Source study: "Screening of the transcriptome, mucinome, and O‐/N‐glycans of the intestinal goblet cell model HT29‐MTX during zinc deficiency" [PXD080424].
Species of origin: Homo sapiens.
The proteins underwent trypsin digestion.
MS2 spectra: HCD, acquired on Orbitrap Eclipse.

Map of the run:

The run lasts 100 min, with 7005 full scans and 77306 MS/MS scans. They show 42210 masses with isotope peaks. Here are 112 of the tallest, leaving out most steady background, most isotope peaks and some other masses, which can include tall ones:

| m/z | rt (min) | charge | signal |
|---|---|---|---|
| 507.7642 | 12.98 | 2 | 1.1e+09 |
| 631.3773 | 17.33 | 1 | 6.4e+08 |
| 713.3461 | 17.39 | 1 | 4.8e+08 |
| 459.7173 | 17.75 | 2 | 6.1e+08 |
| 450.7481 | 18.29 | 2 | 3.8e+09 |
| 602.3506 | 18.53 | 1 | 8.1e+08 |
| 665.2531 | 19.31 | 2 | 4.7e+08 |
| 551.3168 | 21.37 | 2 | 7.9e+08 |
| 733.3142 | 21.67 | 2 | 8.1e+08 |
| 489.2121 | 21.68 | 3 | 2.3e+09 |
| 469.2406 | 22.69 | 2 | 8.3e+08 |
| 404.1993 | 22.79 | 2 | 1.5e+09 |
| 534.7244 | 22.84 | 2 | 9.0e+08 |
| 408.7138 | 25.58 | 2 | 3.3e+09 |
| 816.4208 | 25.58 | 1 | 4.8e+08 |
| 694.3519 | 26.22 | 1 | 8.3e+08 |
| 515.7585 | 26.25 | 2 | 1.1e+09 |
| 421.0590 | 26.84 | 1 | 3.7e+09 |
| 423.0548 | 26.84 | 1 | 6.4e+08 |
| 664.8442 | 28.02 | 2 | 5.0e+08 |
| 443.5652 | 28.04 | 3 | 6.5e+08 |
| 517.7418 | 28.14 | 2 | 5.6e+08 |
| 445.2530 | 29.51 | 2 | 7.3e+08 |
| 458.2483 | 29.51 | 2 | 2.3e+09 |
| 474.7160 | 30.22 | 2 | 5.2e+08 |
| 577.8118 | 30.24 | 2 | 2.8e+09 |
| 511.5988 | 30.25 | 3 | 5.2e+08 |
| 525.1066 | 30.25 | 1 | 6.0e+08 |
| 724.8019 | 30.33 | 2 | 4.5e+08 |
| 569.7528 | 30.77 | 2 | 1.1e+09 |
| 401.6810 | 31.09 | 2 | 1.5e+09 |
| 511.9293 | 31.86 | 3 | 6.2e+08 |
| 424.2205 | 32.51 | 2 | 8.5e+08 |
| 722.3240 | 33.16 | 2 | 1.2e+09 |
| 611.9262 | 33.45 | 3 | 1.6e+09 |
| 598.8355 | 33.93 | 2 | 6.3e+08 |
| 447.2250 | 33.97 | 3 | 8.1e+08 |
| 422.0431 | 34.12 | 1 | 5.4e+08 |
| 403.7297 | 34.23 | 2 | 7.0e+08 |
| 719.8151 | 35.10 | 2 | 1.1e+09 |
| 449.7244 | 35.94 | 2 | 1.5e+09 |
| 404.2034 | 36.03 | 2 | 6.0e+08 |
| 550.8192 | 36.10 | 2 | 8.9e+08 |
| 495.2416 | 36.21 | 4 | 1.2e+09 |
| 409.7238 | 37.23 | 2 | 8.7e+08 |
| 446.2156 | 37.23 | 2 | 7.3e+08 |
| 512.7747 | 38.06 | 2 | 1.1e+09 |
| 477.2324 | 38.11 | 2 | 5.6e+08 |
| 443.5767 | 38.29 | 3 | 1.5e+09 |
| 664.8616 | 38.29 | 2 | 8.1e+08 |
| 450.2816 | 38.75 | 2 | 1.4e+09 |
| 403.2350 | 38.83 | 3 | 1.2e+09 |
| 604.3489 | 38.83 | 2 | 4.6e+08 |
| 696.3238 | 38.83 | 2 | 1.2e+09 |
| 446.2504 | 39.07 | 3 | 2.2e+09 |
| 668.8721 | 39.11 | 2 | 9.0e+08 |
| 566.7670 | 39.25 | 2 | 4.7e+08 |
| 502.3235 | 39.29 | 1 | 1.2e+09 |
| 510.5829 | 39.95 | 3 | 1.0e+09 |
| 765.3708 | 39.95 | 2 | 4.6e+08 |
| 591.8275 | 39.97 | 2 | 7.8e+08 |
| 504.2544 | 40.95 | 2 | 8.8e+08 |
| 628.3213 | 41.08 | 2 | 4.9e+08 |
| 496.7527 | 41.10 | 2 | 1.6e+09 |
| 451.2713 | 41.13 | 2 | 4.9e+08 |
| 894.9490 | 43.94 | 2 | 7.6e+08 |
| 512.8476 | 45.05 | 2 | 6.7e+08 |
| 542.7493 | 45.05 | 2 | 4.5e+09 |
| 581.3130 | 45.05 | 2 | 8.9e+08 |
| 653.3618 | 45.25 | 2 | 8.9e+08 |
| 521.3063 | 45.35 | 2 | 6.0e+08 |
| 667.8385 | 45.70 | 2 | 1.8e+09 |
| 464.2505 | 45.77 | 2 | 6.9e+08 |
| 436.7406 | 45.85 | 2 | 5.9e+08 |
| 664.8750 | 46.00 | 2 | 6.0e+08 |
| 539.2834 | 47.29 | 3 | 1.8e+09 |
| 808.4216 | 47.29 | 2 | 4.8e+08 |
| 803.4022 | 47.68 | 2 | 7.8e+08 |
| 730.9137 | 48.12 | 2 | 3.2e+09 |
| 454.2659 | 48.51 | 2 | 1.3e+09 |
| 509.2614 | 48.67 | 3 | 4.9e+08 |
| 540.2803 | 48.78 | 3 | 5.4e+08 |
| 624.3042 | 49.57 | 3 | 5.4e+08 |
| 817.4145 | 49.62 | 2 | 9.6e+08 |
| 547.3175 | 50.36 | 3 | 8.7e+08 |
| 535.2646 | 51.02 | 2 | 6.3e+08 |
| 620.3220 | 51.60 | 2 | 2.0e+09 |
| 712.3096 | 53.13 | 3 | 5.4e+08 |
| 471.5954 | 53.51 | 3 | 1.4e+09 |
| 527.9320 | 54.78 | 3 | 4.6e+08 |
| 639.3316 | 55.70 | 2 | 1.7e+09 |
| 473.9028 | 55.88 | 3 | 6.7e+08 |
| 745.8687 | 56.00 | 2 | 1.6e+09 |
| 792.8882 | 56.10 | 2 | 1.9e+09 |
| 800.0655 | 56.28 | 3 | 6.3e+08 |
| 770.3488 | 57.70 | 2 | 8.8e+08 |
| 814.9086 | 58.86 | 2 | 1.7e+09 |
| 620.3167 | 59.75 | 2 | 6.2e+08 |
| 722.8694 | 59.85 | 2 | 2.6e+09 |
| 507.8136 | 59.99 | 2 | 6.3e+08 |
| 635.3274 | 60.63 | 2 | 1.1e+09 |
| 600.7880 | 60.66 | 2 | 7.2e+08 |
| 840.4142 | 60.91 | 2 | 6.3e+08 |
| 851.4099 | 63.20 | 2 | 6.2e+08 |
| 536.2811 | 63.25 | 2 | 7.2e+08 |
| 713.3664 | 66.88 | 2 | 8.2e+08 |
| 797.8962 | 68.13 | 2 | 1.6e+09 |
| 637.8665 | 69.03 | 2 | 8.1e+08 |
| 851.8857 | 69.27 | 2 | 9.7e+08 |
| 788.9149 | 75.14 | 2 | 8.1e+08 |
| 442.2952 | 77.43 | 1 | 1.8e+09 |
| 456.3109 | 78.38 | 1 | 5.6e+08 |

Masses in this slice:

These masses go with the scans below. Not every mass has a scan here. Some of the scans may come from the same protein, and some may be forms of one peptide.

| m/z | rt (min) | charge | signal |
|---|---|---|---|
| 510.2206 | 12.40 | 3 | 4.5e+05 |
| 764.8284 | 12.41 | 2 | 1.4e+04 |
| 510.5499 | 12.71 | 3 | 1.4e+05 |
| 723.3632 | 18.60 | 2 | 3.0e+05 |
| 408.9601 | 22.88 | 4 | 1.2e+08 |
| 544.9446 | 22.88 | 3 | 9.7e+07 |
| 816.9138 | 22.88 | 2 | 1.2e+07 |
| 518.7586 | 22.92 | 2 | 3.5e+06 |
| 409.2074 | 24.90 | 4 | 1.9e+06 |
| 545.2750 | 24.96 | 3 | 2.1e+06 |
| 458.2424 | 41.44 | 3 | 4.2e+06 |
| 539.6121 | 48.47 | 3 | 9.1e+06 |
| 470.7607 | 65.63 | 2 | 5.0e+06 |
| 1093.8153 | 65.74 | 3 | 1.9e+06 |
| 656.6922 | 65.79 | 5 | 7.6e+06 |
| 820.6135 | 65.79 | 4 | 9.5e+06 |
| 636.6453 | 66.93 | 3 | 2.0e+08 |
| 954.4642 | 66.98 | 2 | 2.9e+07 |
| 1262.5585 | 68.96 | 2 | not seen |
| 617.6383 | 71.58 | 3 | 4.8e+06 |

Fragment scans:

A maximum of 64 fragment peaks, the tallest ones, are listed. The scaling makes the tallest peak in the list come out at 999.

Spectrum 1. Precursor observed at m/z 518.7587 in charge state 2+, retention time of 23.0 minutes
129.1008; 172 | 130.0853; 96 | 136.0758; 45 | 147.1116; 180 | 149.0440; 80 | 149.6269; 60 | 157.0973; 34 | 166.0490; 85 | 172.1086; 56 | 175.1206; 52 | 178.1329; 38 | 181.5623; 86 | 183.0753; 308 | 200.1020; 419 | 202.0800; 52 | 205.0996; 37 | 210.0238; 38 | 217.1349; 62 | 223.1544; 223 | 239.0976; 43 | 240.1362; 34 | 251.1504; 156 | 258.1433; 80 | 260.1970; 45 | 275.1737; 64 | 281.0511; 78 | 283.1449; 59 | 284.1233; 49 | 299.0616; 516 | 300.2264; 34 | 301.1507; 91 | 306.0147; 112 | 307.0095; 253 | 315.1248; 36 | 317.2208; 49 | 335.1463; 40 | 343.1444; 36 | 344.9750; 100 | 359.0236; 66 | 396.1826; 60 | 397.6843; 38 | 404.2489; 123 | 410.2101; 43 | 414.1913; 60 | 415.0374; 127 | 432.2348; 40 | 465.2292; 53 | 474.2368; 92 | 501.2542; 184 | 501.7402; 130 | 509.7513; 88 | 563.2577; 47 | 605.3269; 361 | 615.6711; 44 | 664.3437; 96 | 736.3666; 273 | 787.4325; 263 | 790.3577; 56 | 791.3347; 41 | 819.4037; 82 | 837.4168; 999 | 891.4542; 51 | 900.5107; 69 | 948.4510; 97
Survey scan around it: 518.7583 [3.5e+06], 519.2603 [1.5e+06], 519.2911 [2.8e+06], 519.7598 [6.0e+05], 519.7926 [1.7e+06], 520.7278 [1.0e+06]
Peak identities: 129.10 -> y1-H2O; 130.09 -> y1-NH3; 147.11 -> y1; 172.11 -> a2; 183.08 -> b2-NH3; 200.10 -> b2; 240.14 -> int. SGI-H2O; 258.14 -> int. SGI; 260.20 -> y2; 283.14 -> b3-H2O; 284.12 -> b3-NH3; 301.15 -> b3; 317.22 -> y3; 404.25 -> y4; 410.21 -> y8-H2O^2+; 474.24 -> y9-H2O^2+; 509.75 -> prec-H2O^2+; 605.33 -> y6; 736.37 -> y7; 819.40 -> y8-H2O; 837.42 -> y8; 948.45 -> y9-NH3
Best candidate: AQTMSNSGIK
Match confidence: 0.99
Source protein: Aminoacyl tRNA synthase complex-interacting multifunctional protein 1 (AIMP1, Q12904)

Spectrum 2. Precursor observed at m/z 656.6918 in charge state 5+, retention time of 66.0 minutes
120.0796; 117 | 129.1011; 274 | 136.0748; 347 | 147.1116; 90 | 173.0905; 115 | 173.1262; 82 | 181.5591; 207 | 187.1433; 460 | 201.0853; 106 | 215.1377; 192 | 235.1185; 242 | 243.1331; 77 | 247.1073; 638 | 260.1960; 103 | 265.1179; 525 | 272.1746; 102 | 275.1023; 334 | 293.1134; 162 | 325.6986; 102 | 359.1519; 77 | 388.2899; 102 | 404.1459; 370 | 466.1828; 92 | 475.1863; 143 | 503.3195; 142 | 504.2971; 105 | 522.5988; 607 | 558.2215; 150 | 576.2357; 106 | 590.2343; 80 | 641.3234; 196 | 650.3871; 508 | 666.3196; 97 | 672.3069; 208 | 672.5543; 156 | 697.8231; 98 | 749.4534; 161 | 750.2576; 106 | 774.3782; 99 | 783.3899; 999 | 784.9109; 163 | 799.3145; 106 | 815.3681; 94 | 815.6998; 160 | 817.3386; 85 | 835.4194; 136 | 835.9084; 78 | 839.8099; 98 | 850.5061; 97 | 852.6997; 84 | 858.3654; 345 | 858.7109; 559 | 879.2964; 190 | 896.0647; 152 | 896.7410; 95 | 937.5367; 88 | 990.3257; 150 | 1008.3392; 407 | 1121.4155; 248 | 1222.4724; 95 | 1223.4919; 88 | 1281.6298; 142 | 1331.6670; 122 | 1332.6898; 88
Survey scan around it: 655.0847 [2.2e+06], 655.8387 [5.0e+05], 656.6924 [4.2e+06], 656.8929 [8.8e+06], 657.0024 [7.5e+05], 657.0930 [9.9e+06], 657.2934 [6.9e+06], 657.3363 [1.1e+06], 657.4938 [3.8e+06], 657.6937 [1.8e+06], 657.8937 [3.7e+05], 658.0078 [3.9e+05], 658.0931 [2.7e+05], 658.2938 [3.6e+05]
Peak identities: 120.08 -> imm F; 129.10 -> y1-H2O; 136.07 -> imm Y; 147.11 -> y1; 173.09 -> int. AT; 187.14 -> int. TL-CO; 201.09 -> int. EA; 215.14 -> int. TL; 235.12 -> int. PH; 243.13 -> int. LE; 260.20 -> y2; 265.12 -> a2; 275.10 -> b2-H2O; 293.11 -> b2; 325.70 -> y5^2+; 388.29 -> y3; 404.15 -> b3-H2O; 475.19 -> b4-H2O; 503.32 -> y4; 522.60 -> y13^3+; 576.24 -> b5-H2O; 650.39 -> y5; 749.45 -> y6; 774.38 -> y13-H2O^2+; 783.39 -> y13^2+; 815.37 -> y20^3+; 815.70 -> y20^3+ isotope; 850.51 -> y7; 858.37 -> y21^3+; 896.06 -> y22^3+; 937.54 -> y8; 1331.67 -> y11
Best candidate: EYEATLEEC(cam)C(cam)AKDDPHAC(cam)YSTVFDKLK
Match confidence: 0.99
Source protein: Albumin (ALB, P02769, Bos taurus), a common contaminant

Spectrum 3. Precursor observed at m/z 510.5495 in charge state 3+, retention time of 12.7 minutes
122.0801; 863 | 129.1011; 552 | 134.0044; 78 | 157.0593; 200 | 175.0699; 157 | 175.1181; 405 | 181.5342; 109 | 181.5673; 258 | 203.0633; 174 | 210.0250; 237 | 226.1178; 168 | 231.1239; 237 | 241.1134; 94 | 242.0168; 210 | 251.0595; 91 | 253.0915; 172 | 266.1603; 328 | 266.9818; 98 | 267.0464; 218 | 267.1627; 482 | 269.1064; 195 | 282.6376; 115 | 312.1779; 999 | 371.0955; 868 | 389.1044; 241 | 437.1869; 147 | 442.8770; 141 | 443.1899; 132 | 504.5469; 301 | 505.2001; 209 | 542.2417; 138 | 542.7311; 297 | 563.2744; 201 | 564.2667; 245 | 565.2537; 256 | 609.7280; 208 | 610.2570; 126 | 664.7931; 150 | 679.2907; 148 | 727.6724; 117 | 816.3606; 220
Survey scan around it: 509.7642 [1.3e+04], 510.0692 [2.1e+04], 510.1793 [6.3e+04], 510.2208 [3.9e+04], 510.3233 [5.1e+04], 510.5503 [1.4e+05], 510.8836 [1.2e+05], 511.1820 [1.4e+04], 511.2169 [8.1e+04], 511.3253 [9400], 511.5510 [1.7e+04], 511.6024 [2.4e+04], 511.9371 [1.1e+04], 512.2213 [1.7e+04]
Peak identities: 175.07 -> a2; 175.12 -> y1; 203.06 -> b2; 282.64 -> y4^2+; 312.18 -> y2; 504.55 -> prec-H2O^3+; 542.73 -> y8^2+; 564.27 -> y4; 609.73 -> b10^2+; 679.29 -> y5; 816.36 -> y6
Best candidate: SDDKHMHDHN(deam)HR
Match confidence: 0.98
Source protein: Zinc transporter ZIP10 (SLC39A10, Q9ULF5)

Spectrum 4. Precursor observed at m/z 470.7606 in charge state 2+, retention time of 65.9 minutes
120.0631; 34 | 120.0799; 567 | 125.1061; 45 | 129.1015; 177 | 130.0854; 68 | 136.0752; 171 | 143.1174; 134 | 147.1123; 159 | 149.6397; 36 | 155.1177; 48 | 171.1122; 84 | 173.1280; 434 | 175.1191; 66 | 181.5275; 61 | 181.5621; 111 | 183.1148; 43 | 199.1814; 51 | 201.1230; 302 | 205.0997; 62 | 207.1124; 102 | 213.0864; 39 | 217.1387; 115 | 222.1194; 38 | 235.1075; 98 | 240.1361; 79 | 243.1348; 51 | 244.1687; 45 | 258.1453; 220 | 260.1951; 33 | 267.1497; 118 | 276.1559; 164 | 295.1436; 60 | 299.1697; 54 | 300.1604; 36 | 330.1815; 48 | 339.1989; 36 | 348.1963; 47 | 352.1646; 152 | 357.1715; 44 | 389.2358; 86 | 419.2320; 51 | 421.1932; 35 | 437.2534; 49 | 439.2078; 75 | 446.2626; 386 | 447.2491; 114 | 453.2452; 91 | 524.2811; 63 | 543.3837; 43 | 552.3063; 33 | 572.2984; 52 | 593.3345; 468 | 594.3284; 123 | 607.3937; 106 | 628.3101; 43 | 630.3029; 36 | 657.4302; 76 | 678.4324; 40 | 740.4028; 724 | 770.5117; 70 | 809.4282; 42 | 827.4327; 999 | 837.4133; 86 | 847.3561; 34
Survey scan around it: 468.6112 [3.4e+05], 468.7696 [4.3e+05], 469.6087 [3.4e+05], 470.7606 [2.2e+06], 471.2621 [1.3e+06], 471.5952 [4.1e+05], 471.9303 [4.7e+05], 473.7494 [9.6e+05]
Peak identities: 120.08 -> imm F; 129.10 -> y1-H2O; 130.09 -> y1-NH3; 143.12 -> int. GL-CO; 147.11 -> y1; 171.11 -> int. GL; 173.13 -> a2; 183.11 -> b2-H2O; 201.12 -> b2; 205.10 -> int. FG; 207.11 -> int. SF-CO; 235.11 -> int. SF; 243.13 -> int. LE; 258.15 -> y2-H2O; 267.15 -> int. FF-CO; 276.16 -> y2; 295.14 -> int. FF; 330.18 -> b3-H2O; 348.20 -> b3; 352.16 -> int. FFG; 389.24 -> y3; 446.26 -> y4; 593.33 -> y5; 740.40 -> y6; 809.43 -> y7-H2O; 827.43 -> y7
Best candidate: LSFFGLEK
Match confidence: 0.99
Source protein: Zinc transporter ZIP10 (SLC39A10, Q9ULF5)

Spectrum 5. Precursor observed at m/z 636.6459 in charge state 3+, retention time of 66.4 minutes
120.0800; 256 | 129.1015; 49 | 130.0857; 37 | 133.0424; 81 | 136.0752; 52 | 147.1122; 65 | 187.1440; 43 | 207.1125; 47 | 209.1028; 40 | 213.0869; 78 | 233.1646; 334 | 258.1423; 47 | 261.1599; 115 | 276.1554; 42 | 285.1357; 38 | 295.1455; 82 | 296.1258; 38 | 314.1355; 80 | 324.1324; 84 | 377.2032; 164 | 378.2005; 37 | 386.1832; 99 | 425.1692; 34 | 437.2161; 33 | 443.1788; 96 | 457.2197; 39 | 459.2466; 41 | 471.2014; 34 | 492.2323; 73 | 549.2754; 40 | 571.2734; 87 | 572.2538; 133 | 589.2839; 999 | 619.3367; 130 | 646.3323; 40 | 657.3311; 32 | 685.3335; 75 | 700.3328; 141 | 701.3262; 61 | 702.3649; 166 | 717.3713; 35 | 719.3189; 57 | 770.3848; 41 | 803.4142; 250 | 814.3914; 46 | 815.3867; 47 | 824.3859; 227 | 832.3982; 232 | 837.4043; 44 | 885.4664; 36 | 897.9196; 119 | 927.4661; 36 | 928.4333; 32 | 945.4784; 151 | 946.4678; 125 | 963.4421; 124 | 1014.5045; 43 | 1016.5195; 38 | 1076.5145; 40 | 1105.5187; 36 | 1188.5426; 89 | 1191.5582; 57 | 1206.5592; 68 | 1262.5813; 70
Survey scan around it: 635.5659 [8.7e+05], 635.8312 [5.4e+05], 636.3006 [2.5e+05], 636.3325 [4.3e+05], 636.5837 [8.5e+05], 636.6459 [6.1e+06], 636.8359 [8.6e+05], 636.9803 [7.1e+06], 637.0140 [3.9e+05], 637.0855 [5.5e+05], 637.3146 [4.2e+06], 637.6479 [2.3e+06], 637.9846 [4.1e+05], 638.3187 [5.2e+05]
Peak identities: 120.08 -> imm F; 129.10 -> y1-H2O; 130.09 -> y1-NH3; 133.04 -> imm C(cam); 147.11 -> y1; 209.10 -> int. HA; 213.09 -> int. PD; 233.16 -> a2; 258.14 -> y2-H2O; 261.16 -> b2; 276.16 -> y2; 285.14 -> int. FH; 295.15 -> y5^2+; 296.13 -> int. PDT-H2O; 314.14 -> int. PDT; 324.13 -> int. HAD; 377.20 -> y3; 386.18 -> int. TFH; 437.22 -> int. HADI; 443.18 -> int. PDTE; 457.22 -> int. TFHA; 471.20 -> int. FHAD; 492.23 -> y4; 571.27 -> y5-H2O; 572.25 -> y5-NH3; 589.28 -> y5; 646.33 -> b5; 685.33 -> y6-NH3; 700.33 -> y12^2+; 702.36 -> y6; 717.37 -> b6; 803.41 -> y7; 814.39 -> b7-H2O; 815.39 -> y14-H2O^2+; 824.39 -> y14^2+; 832.40 -> b7; 897.92 -> y15^2+; 927.47 -> b8-H2O; 945.48 -> b8; 963.44 -> y8; 1076.51 -> y9; 1105.52 -> b9; 1188.54 -> b10-H2O; 1191.56 -> y10; 1206.56 -> b10; 1262.58 -> y11
Best candidate: LFTFHADIC(cam)TLPDTEK
Match confidence: 0.99
Source protein: Albumin (ALB, P02769, Bos taurus), a common contaminant

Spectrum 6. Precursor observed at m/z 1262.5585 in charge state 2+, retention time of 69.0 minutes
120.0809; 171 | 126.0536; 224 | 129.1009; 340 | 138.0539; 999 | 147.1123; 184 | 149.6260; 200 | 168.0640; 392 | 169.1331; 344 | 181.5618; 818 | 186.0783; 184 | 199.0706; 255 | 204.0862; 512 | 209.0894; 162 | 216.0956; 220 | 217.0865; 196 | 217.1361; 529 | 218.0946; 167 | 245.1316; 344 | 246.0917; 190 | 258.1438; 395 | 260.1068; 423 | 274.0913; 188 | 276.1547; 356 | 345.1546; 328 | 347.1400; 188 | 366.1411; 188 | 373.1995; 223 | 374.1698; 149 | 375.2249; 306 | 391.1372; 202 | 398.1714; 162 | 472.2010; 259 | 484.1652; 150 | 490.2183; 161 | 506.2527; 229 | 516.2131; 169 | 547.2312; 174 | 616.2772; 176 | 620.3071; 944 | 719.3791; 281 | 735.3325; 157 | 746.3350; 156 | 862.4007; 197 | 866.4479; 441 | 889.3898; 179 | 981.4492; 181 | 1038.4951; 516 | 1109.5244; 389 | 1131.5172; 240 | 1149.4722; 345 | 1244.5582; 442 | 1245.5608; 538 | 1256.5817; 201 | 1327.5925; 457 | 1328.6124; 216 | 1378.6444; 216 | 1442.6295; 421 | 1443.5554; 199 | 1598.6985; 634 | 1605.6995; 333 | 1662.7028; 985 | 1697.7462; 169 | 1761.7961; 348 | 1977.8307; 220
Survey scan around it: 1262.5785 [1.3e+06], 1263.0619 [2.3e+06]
Peak identities: 120.08 -> imm F; 129.10 -> y1-H2O; 147.11 -> y1; 217.14 -> a2; 218.09 -> int. NM-CO; 245.13 -> b2; 246.09 -> int. NM; 258.14 -> y2-H2O; 260.11 -> int. MQ; 276.15 -> y2; 347.14 -> int. MQS; 375.22 -> y3; 616.28 -> b6-H2O; 620.31 -> y5; 719.38 -> y6; 862.40 -> b8; 866.45 -> y7; 1038.50 -> y9; 1109.52 -> y10; 1256.58 -> y11; 1327.59 -> y12; 1442.63 -> y13; 1605.70 -> y14; 1662.70 -> y15; 1761.80 -> y16; 1977.83 -> y18
Best candidate: IMQSSSEVGYDAM(ox)AGDFVNMVEK
Match confidence: 0.99
Source protein: 60 kDa heat shock protein, mitochondrial (HSPD1, P10809)

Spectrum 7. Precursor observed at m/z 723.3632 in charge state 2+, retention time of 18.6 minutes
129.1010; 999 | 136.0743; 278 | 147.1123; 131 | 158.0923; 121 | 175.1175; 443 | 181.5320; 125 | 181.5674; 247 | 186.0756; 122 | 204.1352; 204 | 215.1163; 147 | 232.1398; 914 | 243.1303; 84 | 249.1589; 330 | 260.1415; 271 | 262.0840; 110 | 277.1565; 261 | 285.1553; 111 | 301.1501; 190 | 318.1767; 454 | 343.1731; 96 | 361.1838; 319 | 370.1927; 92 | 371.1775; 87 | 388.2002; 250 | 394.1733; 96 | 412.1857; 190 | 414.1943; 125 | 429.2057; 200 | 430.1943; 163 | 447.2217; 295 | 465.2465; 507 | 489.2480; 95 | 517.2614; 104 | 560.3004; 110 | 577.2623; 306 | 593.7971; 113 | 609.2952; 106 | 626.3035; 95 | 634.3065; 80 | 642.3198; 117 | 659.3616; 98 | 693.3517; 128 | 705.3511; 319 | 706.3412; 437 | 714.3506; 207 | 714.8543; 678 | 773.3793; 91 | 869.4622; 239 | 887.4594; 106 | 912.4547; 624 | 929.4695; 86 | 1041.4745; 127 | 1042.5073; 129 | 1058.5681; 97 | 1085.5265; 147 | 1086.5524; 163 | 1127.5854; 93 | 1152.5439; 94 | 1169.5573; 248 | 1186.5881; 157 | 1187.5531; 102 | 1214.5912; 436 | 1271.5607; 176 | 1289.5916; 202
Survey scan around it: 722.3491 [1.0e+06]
Peak identities: 158.09 -> y1-NH3; 175.12 -> y1; 215.12 -> y2-NH3; 232.14 -> y2; 260.14 -> b2; 343.17 -> y3-H2O; 361.18 -> y3; 370.19 -> b3-H2O; 371.18 -> b3-NH3; 388.20 -> b3; 465.25 -> y8^2+; 577.26 -> y5; 593.80 -> y10^2+; 714.35 -> prec-H2O^2+; 714.85 -> prec-NH3^2+; 869.46 -> b7; 912.45 -> y8-NH3; 929.47 -> y8; 1085.53 -> b9; 1169.56 -> y10-NH3; 1186.59 -> y10; 1214.59 -> b10
Best candidate: MKQEPVRSEEGR
Match confidence: 0.99
Source protein: Rho-related GTP-binding protein RhoC (RHOC, P08134)

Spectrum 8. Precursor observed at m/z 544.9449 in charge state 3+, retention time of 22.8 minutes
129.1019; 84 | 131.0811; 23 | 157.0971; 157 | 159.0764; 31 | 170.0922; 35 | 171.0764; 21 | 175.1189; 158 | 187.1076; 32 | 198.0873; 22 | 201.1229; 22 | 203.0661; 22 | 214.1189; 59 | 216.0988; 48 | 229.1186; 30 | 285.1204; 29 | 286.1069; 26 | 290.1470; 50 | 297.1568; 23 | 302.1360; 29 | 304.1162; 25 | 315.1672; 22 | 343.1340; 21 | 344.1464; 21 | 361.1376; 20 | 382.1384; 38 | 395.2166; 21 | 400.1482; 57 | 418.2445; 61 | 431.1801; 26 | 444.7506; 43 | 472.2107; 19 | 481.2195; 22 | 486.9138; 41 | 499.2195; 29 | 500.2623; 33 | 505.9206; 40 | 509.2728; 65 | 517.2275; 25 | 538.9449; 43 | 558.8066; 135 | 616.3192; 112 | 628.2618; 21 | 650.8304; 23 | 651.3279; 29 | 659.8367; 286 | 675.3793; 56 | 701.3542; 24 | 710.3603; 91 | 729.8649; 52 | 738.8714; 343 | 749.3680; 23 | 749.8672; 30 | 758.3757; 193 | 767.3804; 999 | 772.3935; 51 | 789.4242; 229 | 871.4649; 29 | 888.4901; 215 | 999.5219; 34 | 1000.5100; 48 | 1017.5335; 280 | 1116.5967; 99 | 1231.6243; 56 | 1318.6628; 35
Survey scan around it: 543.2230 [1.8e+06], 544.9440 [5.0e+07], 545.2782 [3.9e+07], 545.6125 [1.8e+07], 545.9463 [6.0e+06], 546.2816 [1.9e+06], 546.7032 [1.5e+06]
Peak identities: 129.10 -> a2; 131.08 -> int. GT-CO; 157.10 -> b2; 159.08 -> int. GT; 175.12 -> y1; 198.09 -> int. GGT-H2O; 201.12 -> int. VE-CO; 203.07 -> int. SD; 214.12 -> b3; 216.10 -> int. GGT; 229.12 -> int. VE; 286.11 -> int. TSD-H2O; 290.15 -> y2; 297.16 -> b4-H2O; 302.14 -> int. SDV; 304.12 -> int. TSD; 315.17 -> b4; 344.15 -> int. DVE; 361.14 -> int. GTSD; 395.22 -> y6^2+; 418.24 -> y3; 431.18 -> int. SDVE; 444.75 -> y7^2+; 499.22 -> b6-H2O; 500.26 -> y8-H2O^2+; 509.27 -> y8^2+; 517.23 -> b6; 538.94 -> prec-H2O^3+; 558.81 -> y9^2+; 616.32 -> y10^2+; 650.83 -> y11-H2O^2+; 651.33 -> y11-NH3^2+; 659.84 -> y11^2+; 675.38 -> y5; 701.35 -> y12-H2O^2+; 710.36 -> y12^2+; 729.86 -> b14^2+; 738.87 -> y13^2+; 758.38 -> y14-H2O^2+; 767.38 -> y14^2+; 772.39 -> y6-NH3; 789.42 -> y6; 871.46 -> y7-NH3; 888.49 -> y7; 999.52 -> y8-H2O; 1000.51 -> y8-NH3; 1017.53 -> y8; 1116.60 -> y9; 1231.62 -> y10; 1318.66 -> y11
Best candidate: VGGTSDVEVNEKKDR
Match confidence: 0.99
Source protein: 60 kDa heat shock protein, mitochondrial (HSPD1, P10809)

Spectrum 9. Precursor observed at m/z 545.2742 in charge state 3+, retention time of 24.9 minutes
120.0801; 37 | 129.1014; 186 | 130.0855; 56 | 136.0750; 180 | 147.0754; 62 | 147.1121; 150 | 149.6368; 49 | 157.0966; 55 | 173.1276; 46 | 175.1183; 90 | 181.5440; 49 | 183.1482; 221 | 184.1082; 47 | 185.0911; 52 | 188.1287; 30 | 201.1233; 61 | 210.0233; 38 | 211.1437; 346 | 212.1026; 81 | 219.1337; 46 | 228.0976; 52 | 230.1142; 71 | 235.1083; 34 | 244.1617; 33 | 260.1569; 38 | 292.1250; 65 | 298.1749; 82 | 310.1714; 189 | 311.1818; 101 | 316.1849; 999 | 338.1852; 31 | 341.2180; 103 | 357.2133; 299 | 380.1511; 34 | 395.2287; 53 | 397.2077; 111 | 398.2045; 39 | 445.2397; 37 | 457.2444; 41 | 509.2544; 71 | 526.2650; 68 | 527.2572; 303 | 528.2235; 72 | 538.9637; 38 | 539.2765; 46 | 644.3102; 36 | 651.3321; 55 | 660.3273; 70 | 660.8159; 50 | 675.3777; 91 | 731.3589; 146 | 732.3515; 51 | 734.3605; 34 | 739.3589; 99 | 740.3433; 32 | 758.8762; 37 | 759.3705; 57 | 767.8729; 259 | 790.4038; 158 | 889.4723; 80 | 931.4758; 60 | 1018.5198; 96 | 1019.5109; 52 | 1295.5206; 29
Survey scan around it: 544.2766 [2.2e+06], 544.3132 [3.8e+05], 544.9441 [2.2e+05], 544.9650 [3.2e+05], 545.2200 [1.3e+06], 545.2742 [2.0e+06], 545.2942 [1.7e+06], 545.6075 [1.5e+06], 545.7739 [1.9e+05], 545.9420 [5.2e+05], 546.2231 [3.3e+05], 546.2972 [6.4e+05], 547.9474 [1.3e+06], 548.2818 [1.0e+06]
Relative to scan 8, the neutral mass is about 0.99 Da heavier. Shared peaks include scan 8's b2, y1 and y5. Moved by the same mass, divided by the ion's charge: that scan's y6 to 790.40, y7 to 889.47, y7^2+ to 445.24, y8 to 1018.52, y11^2+ to 660.33.
Peak identities: 129.10 -> a2; 157.10 -> b2; 175.12 -> y1; 445.24 -> y7^2+; 660.33 -> y11^2+; 675.38 -> y5; 739.36 -> y13^2+; 767.87 -> y14^2+; 790.40 -> y6; 889.47 -> y7; 1018.52 -> y8
Best candidate: VGGTSDVEVN(deam)EKKDR
Match confidence: 0.99
Source protein: 60 kDa heat shock protein, mitochondrial (HSPD1, P10809)

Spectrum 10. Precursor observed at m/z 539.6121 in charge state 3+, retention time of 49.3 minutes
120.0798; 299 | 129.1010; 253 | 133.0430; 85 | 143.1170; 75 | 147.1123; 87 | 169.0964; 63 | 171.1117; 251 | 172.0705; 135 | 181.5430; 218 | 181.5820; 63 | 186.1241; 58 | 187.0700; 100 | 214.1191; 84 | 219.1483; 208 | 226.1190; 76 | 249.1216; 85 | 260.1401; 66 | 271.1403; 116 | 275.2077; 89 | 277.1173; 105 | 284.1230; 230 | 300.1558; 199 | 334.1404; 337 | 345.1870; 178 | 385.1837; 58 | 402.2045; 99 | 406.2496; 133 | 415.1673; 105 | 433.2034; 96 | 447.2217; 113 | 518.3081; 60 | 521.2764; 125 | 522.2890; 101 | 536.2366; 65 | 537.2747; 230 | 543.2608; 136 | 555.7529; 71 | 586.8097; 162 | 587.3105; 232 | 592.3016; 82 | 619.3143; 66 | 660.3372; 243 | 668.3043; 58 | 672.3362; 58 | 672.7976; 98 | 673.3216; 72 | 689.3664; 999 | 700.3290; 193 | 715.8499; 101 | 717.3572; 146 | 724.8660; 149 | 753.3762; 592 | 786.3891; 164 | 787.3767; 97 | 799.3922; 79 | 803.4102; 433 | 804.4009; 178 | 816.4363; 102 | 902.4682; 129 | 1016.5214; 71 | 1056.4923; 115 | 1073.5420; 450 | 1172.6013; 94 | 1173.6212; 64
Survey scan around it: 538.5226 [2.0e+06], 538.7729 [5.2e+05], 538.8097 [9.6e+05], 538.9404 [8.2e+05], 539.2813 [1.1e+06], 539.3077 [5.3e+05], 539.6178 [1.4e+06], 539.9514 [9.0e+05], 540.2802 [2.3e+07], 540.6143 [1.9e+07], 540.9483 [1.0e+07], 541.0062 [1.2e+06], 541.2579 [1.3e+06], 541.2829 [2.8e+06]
Peak identities: 120.08 -> imm F; 129.10 -> y1-H2O; 147.11 -> y1; 402.20 -> b7^2+; 586.81 -> y10^2+; 587.31 -> y10^2+ isotope; 660.34 -> y11^2+; 672.34 -> b6; 700.33 -> b12^2+; 1016.52 -> y9; 1172.60 -> y10
Best candidate: (ac)-SPAFRAMDVEPRAK
Match confidence: 0.90
Source protein: Inositol hexakisphosphate kinase 2 (IP6K2, Q9UHH9)

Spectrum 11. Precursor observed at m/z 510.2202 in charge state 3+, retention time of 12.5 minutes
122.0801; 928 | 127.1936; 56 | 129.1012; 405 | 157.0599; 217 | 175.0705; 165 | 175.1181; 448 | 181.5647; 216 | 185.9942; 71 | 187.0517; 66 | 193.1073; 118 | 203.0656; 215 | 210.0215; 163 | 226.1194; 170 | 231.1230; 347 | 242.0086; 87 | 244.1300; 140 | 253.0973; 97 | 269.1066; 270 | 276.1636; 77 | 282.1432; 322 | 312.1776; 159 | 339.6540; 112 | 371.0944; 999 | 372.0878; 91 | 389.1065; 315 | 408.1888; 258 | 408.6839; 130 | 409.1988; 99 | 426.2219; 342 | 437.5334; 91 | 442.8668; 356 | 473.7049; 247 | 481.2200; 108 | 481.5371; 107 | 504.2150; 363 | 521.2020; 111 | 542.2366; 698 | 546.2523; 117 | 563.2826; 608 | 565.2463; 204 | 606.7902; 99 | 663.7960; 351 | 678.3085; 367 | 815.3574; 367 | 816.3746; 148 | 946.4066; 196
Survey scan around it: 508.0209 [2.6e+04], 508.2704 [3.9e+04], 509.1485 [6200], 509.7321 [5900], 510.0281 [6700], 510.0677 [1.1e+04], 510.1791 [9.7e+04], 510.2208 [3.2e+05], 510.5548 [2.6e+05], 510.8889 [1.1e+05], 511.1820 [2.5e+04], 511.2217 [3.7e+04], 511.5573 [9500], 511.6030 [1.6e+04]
Compared with scan 3, this peptide measures about 0.99 Da lighter. Recurring here: that scan's b2, y1 and y2. Shifted by that mass, divided by the ion's charge: scan 3's y4 to 563.28, y4^2+ to 282.14, y5 to 678.31, y6 to 815.36, y8^2+ to 542.24.
Peak identities: 175.07 -> a2; 175.12 -> y1; 203.07 -> b2; 244.13 -> int. DK; 269.11 -> int. HM; 282.14 -> y4^2+; 312.18 -> y2; 339.65 -> y5^2+; 408.19 -> y6^2+; 409.20 -> y3-NH3; 426.22 -> y3; 442.87 -> y10^3+; 473.70 -> y7^2+; 504.22 -> prec-H2O^3+; 542.24 -> y8^2+; 546.25 -> y4-NH3; 563.28 -> y4; 565.25 -> b5-H2O; 663.80 -> y10^2+; 678.31 -> y5; 815.36 -> y6; 946.41 -> y7
Best candidate: SDDKHMHDHNHR
Match confidence: 0.99
Source protein: Zinc transporter ZIP10 (SLC39A10, Q9ULF5)

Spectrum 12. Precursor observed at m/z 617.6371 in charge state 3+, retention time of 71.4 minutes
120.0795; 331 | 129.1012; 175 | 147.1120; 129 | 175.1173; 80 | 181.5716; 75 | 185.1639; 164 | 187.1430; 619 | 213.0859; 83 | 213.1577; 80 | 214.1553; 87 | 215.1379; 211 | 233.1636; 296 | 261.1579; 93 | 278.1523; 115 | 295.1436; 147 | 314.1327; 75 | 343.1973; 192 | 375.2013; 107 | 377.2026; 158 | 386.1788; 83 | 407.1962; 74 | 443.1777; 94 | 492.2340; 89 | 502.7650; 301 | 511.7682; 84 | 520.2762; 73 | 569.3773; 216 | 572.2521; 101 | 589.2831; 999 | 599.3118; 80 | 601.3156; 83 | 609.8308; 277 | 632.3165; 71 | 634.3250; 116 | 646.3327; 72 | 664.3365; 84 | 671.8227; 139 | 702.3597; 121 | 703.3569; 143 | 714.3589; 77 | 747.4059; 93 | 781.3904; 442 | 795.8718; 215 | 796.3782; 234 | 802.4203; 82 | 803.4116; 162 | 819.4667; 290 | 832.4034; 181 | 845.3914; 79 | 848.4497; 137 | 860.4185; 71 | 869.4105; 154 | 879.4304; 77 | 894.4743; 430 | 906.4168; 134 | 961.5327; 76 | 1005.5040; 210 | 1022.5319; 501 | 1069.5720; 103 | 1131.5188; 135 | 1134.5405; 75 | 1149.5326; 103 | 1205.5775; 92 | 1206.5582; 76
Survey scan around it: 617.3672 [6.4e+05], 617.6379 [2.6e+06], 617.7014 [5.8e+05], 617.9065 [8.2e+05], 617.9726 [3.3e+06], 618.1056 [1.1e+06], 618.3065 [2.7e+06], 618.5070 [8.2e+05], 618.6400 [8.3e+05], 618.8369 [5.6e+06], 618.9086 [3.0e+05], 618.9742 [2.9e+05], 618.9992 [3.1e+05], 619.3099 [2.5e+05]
Compared with scan 5, the neutral mass is about 57.03 Da lighter. The peaks in common include that scan's b7, y1, y3, y4, y5, y5^2+, y6 and y7. Moved by the same mass, divided by the ion's charge: that scan's b10 to 1149.53, y8 to 906.42, y10 to 1134.54, y11 to 1205.58, y12^2+ to 671.82.
Peak identities: 120.08 -> imm F; 129.10 -> y1-H2O; 147.11 -> y1; 233.16 -> a2; 261.16 -> b2; 295.14 -> y5^2+; 314.13 -> int. PDT; 377.20 -> y3; 386.18 -> int. TFH; 443.18 -> int. PDTE; 492.23 -> y4; 572.25 -> y5-NH3; 589.28 -> y5; 646.33 -> b5; 671.82 -> y12^2+; 702.36 -> y6; 795.87 -> y14^2+; 796.38 -> y14^2+ isotope; 803.41 -> y7; 832.40 -> b7; 860.42 -> y15-H2O^2+; 869.41 -> y15^2+; 906.42 -> y8; 1131.52 -> b10-H2O; 1134.54 -> y10; 1149.53 -> b10; 1205.58 -> y11
Best candidate: LFTFHADICTLPDTEK
Match confidence: 0.99
Source protein: Albumin (ALB, P02769, Bos taurus), a common contaminant

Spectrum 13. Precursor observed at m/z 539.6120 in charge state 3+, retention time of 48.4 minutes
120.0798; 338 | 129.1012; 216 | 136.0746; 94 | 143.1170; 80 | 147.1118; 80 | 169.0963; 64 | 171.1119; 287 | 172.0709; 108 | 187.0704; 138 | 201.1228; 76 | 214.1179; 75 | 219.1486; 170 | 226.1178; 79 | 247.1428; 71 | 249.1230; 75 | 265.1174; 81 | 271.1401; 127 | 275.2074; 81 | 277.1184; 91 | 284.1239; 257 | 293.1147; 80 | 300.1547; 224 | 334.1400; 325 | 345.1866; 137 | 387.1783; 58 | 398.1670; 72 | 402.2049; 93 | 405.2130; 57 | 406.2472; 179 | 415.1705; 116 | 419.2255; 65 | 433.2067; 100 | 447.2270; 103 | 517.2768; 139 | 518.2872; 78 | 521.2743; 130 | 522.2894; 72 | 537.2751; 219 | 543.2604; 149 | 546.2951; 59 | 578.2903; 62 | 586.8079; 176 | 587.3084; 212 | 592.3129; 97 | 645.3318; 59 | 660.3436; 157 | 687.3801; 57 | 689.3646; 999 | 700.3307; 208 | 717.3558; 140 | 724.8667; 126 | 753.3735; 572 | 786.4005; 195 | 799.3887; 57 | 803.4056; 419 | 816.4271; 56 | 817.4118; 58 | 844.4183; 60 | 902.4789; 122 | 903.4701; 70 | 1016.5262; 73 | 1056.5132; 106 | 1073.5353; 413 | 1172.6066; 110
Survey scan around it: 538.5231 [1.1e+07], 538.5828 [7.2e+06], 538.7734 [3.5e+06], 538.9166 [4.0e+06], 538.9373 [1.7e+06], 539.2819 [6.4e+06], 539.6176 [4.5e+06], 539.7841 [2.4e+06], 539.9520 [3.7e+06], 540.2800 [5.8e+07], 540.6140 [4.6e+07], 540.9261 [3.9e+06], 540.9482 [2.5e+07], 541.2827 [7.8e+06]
The same precursor as scan 10. Recurring here: that scan's b7^2+, b12^2+, y1, y9, y10, y10^2+ and y11^2+.
Peak identities: 120.08 -> imm F; 129.10 -> y1-H2O; 147.11 -> y1; 201.12 -> y2-NH3; 402.20 -> b7^2+; 578.29 -> y10-NH3^2+; 586.81 -> y10^2+; 587.31 -> y10^2+ isotope; 660.34 -> y11^2+; 700.33 -> b12^2+; 1016.53 -> y9; 1172.61 -> y10
Best candidate: (ac)-SPAFRAMDVEPRAK
Match confidence: 0.90
Source protein: Inositol hexakisphosphate kinase 2 (IP6K2, Q9UHH9)

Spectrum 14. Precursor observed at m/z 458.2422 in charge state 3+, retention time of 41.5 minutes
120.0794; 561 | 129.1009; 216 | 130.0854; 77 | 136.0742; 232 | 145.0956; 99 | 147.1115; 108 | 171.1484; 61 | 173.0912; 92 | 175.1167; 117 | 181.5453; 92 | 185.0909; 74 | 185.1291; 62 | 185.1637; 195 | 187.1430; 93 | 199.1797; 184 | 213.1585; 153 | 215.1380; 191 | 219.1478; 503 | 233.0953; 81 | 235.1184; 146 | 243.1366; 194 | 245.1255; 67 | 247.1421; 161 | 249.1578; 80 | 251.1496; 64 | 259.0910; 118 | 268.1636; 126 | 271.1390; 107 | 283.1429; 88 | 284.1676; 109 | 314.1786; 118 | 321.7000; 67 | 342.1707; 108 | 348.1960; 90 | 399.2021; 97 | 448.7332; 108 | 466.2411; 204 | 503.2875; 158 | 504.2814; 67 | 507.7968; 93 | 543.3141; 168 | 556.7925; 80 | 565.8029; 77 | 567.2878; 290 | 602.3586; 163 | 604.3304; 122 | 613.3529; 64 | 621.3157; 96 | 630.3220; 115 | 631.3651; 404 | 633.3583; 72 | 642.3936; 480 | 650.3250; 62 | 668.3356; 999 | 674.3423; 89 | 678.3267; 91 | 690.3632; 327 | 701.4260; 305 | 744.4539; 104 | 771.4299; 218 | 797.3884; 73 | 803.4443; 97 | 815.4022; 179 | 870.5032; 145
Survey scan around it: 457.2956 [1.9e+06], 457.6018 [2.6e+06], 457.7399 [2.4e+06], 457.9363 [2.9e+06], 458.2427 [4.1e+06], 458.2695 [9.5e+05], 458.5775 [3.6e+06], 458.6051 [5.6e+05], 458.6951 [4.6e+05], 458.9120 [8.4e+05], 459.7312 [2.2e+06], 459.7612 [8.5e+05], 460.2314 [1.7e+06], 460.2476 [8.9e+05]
Peak identities: 129.10 -> y1-H2O; 130.09 -> y1-NH3; 147.11 -> y1; 215.14 -> a2; 243.14 -> b2; 321.70 -> y5^2+; 556.79 -> y9-H2O^2+; 565.80 -> y9^2+; 621.32 -> y10-H2O^2+; 630.32 -> y10^2+; 642.39 -> y5; 771.43 -> y6; 870.50 -> y7
Best candidate: IEEMVEPLREK
Match confidence: 0.99
Source protein: UDP-glucuronic acid decarboxylase 1 (UXS1, Q8NBZ7)
Likely co-fragmented peptide: VFTTGFSR, 2+, precursor 457.74. Ions: 247.14 -> b2; 466.24 -> y4; 567.29 -> y5; 668.34 -> y6; 815.40 -> y7

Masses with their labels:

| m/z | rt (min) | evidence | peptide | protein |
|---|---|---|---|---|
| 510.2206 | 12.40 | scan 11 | SDDKHMHDHNHR | SLC39A10 |
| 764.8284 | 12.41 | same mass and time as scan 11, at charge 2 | SDDKHMHDHNHR | SLC39A10 |
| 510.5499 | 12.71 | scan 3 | SDDKHMHDHN(deam)HR | SLC39A10 |
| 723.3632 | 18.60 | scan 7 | MKQEPVRSEEGR | RHOC |
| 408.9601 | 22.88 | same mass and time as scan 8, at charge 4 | VGGTSDVEVNEKKDR | HSPD1 |
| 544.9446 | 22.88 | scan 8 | VGGTSDVEVNEKKDR | HSPD1 |
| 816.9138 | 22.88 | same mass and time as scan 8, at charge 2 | VGGTSDVEVNEKKDR | HSPD1 |
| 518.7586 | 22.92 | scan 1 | AQTMSNSGIK | AIMP1 |
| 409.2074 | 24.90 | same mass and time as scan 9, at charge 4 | VGGTSDVEVN(deam)EKKDR | HSPD1 |
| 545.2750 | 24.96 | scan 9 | VGGTSDVEVN(deam)EKKDR | HSPD1 |
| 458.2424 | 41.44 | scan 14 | IEEMVEPLREK | UXS1 |
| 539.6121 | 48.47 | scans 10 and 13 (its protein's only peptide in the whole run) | (ac)-SPAFRAMDVEPRAK | IP6K2 (rests on one peptide) |
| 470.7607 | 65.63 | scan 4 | LSFFGLEK | SLC39A10 |
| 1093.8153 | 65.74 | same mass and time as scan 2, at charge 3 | EYEATLEEC(cam)C(cam)AKDDPHAC(cam)YSTVFDKLK | ALB of Bos taurus, a contaminant |
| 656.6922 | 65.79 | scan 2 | EYEATLEEC(cam)C(cam)AKDDPHAC(cam)YSTVFDKLK | ALB of Bos taurus, a contaminant |
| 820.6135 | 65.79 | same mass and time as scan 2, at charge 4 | EYEATLEEC(cam)C(cam)AKDDPHAC(cam)YSTVFDKLK | ALB of Bos taurus, a contaminant |
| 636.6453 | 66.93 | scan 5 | LFTFHADIC(cam)TLPDTEK | ALB of Bos taurus, a contaminant |
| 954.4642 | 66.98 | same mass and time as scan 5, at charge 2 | LFTFHADIC(cam)TLPDTEK | ALB of Bos taurus, a contaminant |
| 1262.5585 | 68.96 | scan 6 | IMQSSSEVGYDAM(ox)AGDFVNMVEK | HSPD1 |
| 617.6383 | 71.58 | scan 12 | LFTFHADICTLPDTEK | ALB of Bos taurus, a contaminant |

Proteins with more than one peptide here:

- Scans 2, 5 and 12: 2 peptides of Albumin (ALB, P02769, Bos taurus), a common contaminant. These scans cover residues 375-401 and 529-544 of its 607 residues.
- Scans 3, 4 and 11: 2 peptides of Zinc transporter ZIP10 (SLC39A10, Q9ULF5). These scans cover residues 77-84 and 166-177 of its 831 residues.
- Scans 6, 8 and 9: 2 peptides of 60 kDa heat shock protein, mitochondrial (HSPD1, P10809). These scans cover residues 406-420 and 494-516 of its 573 residues.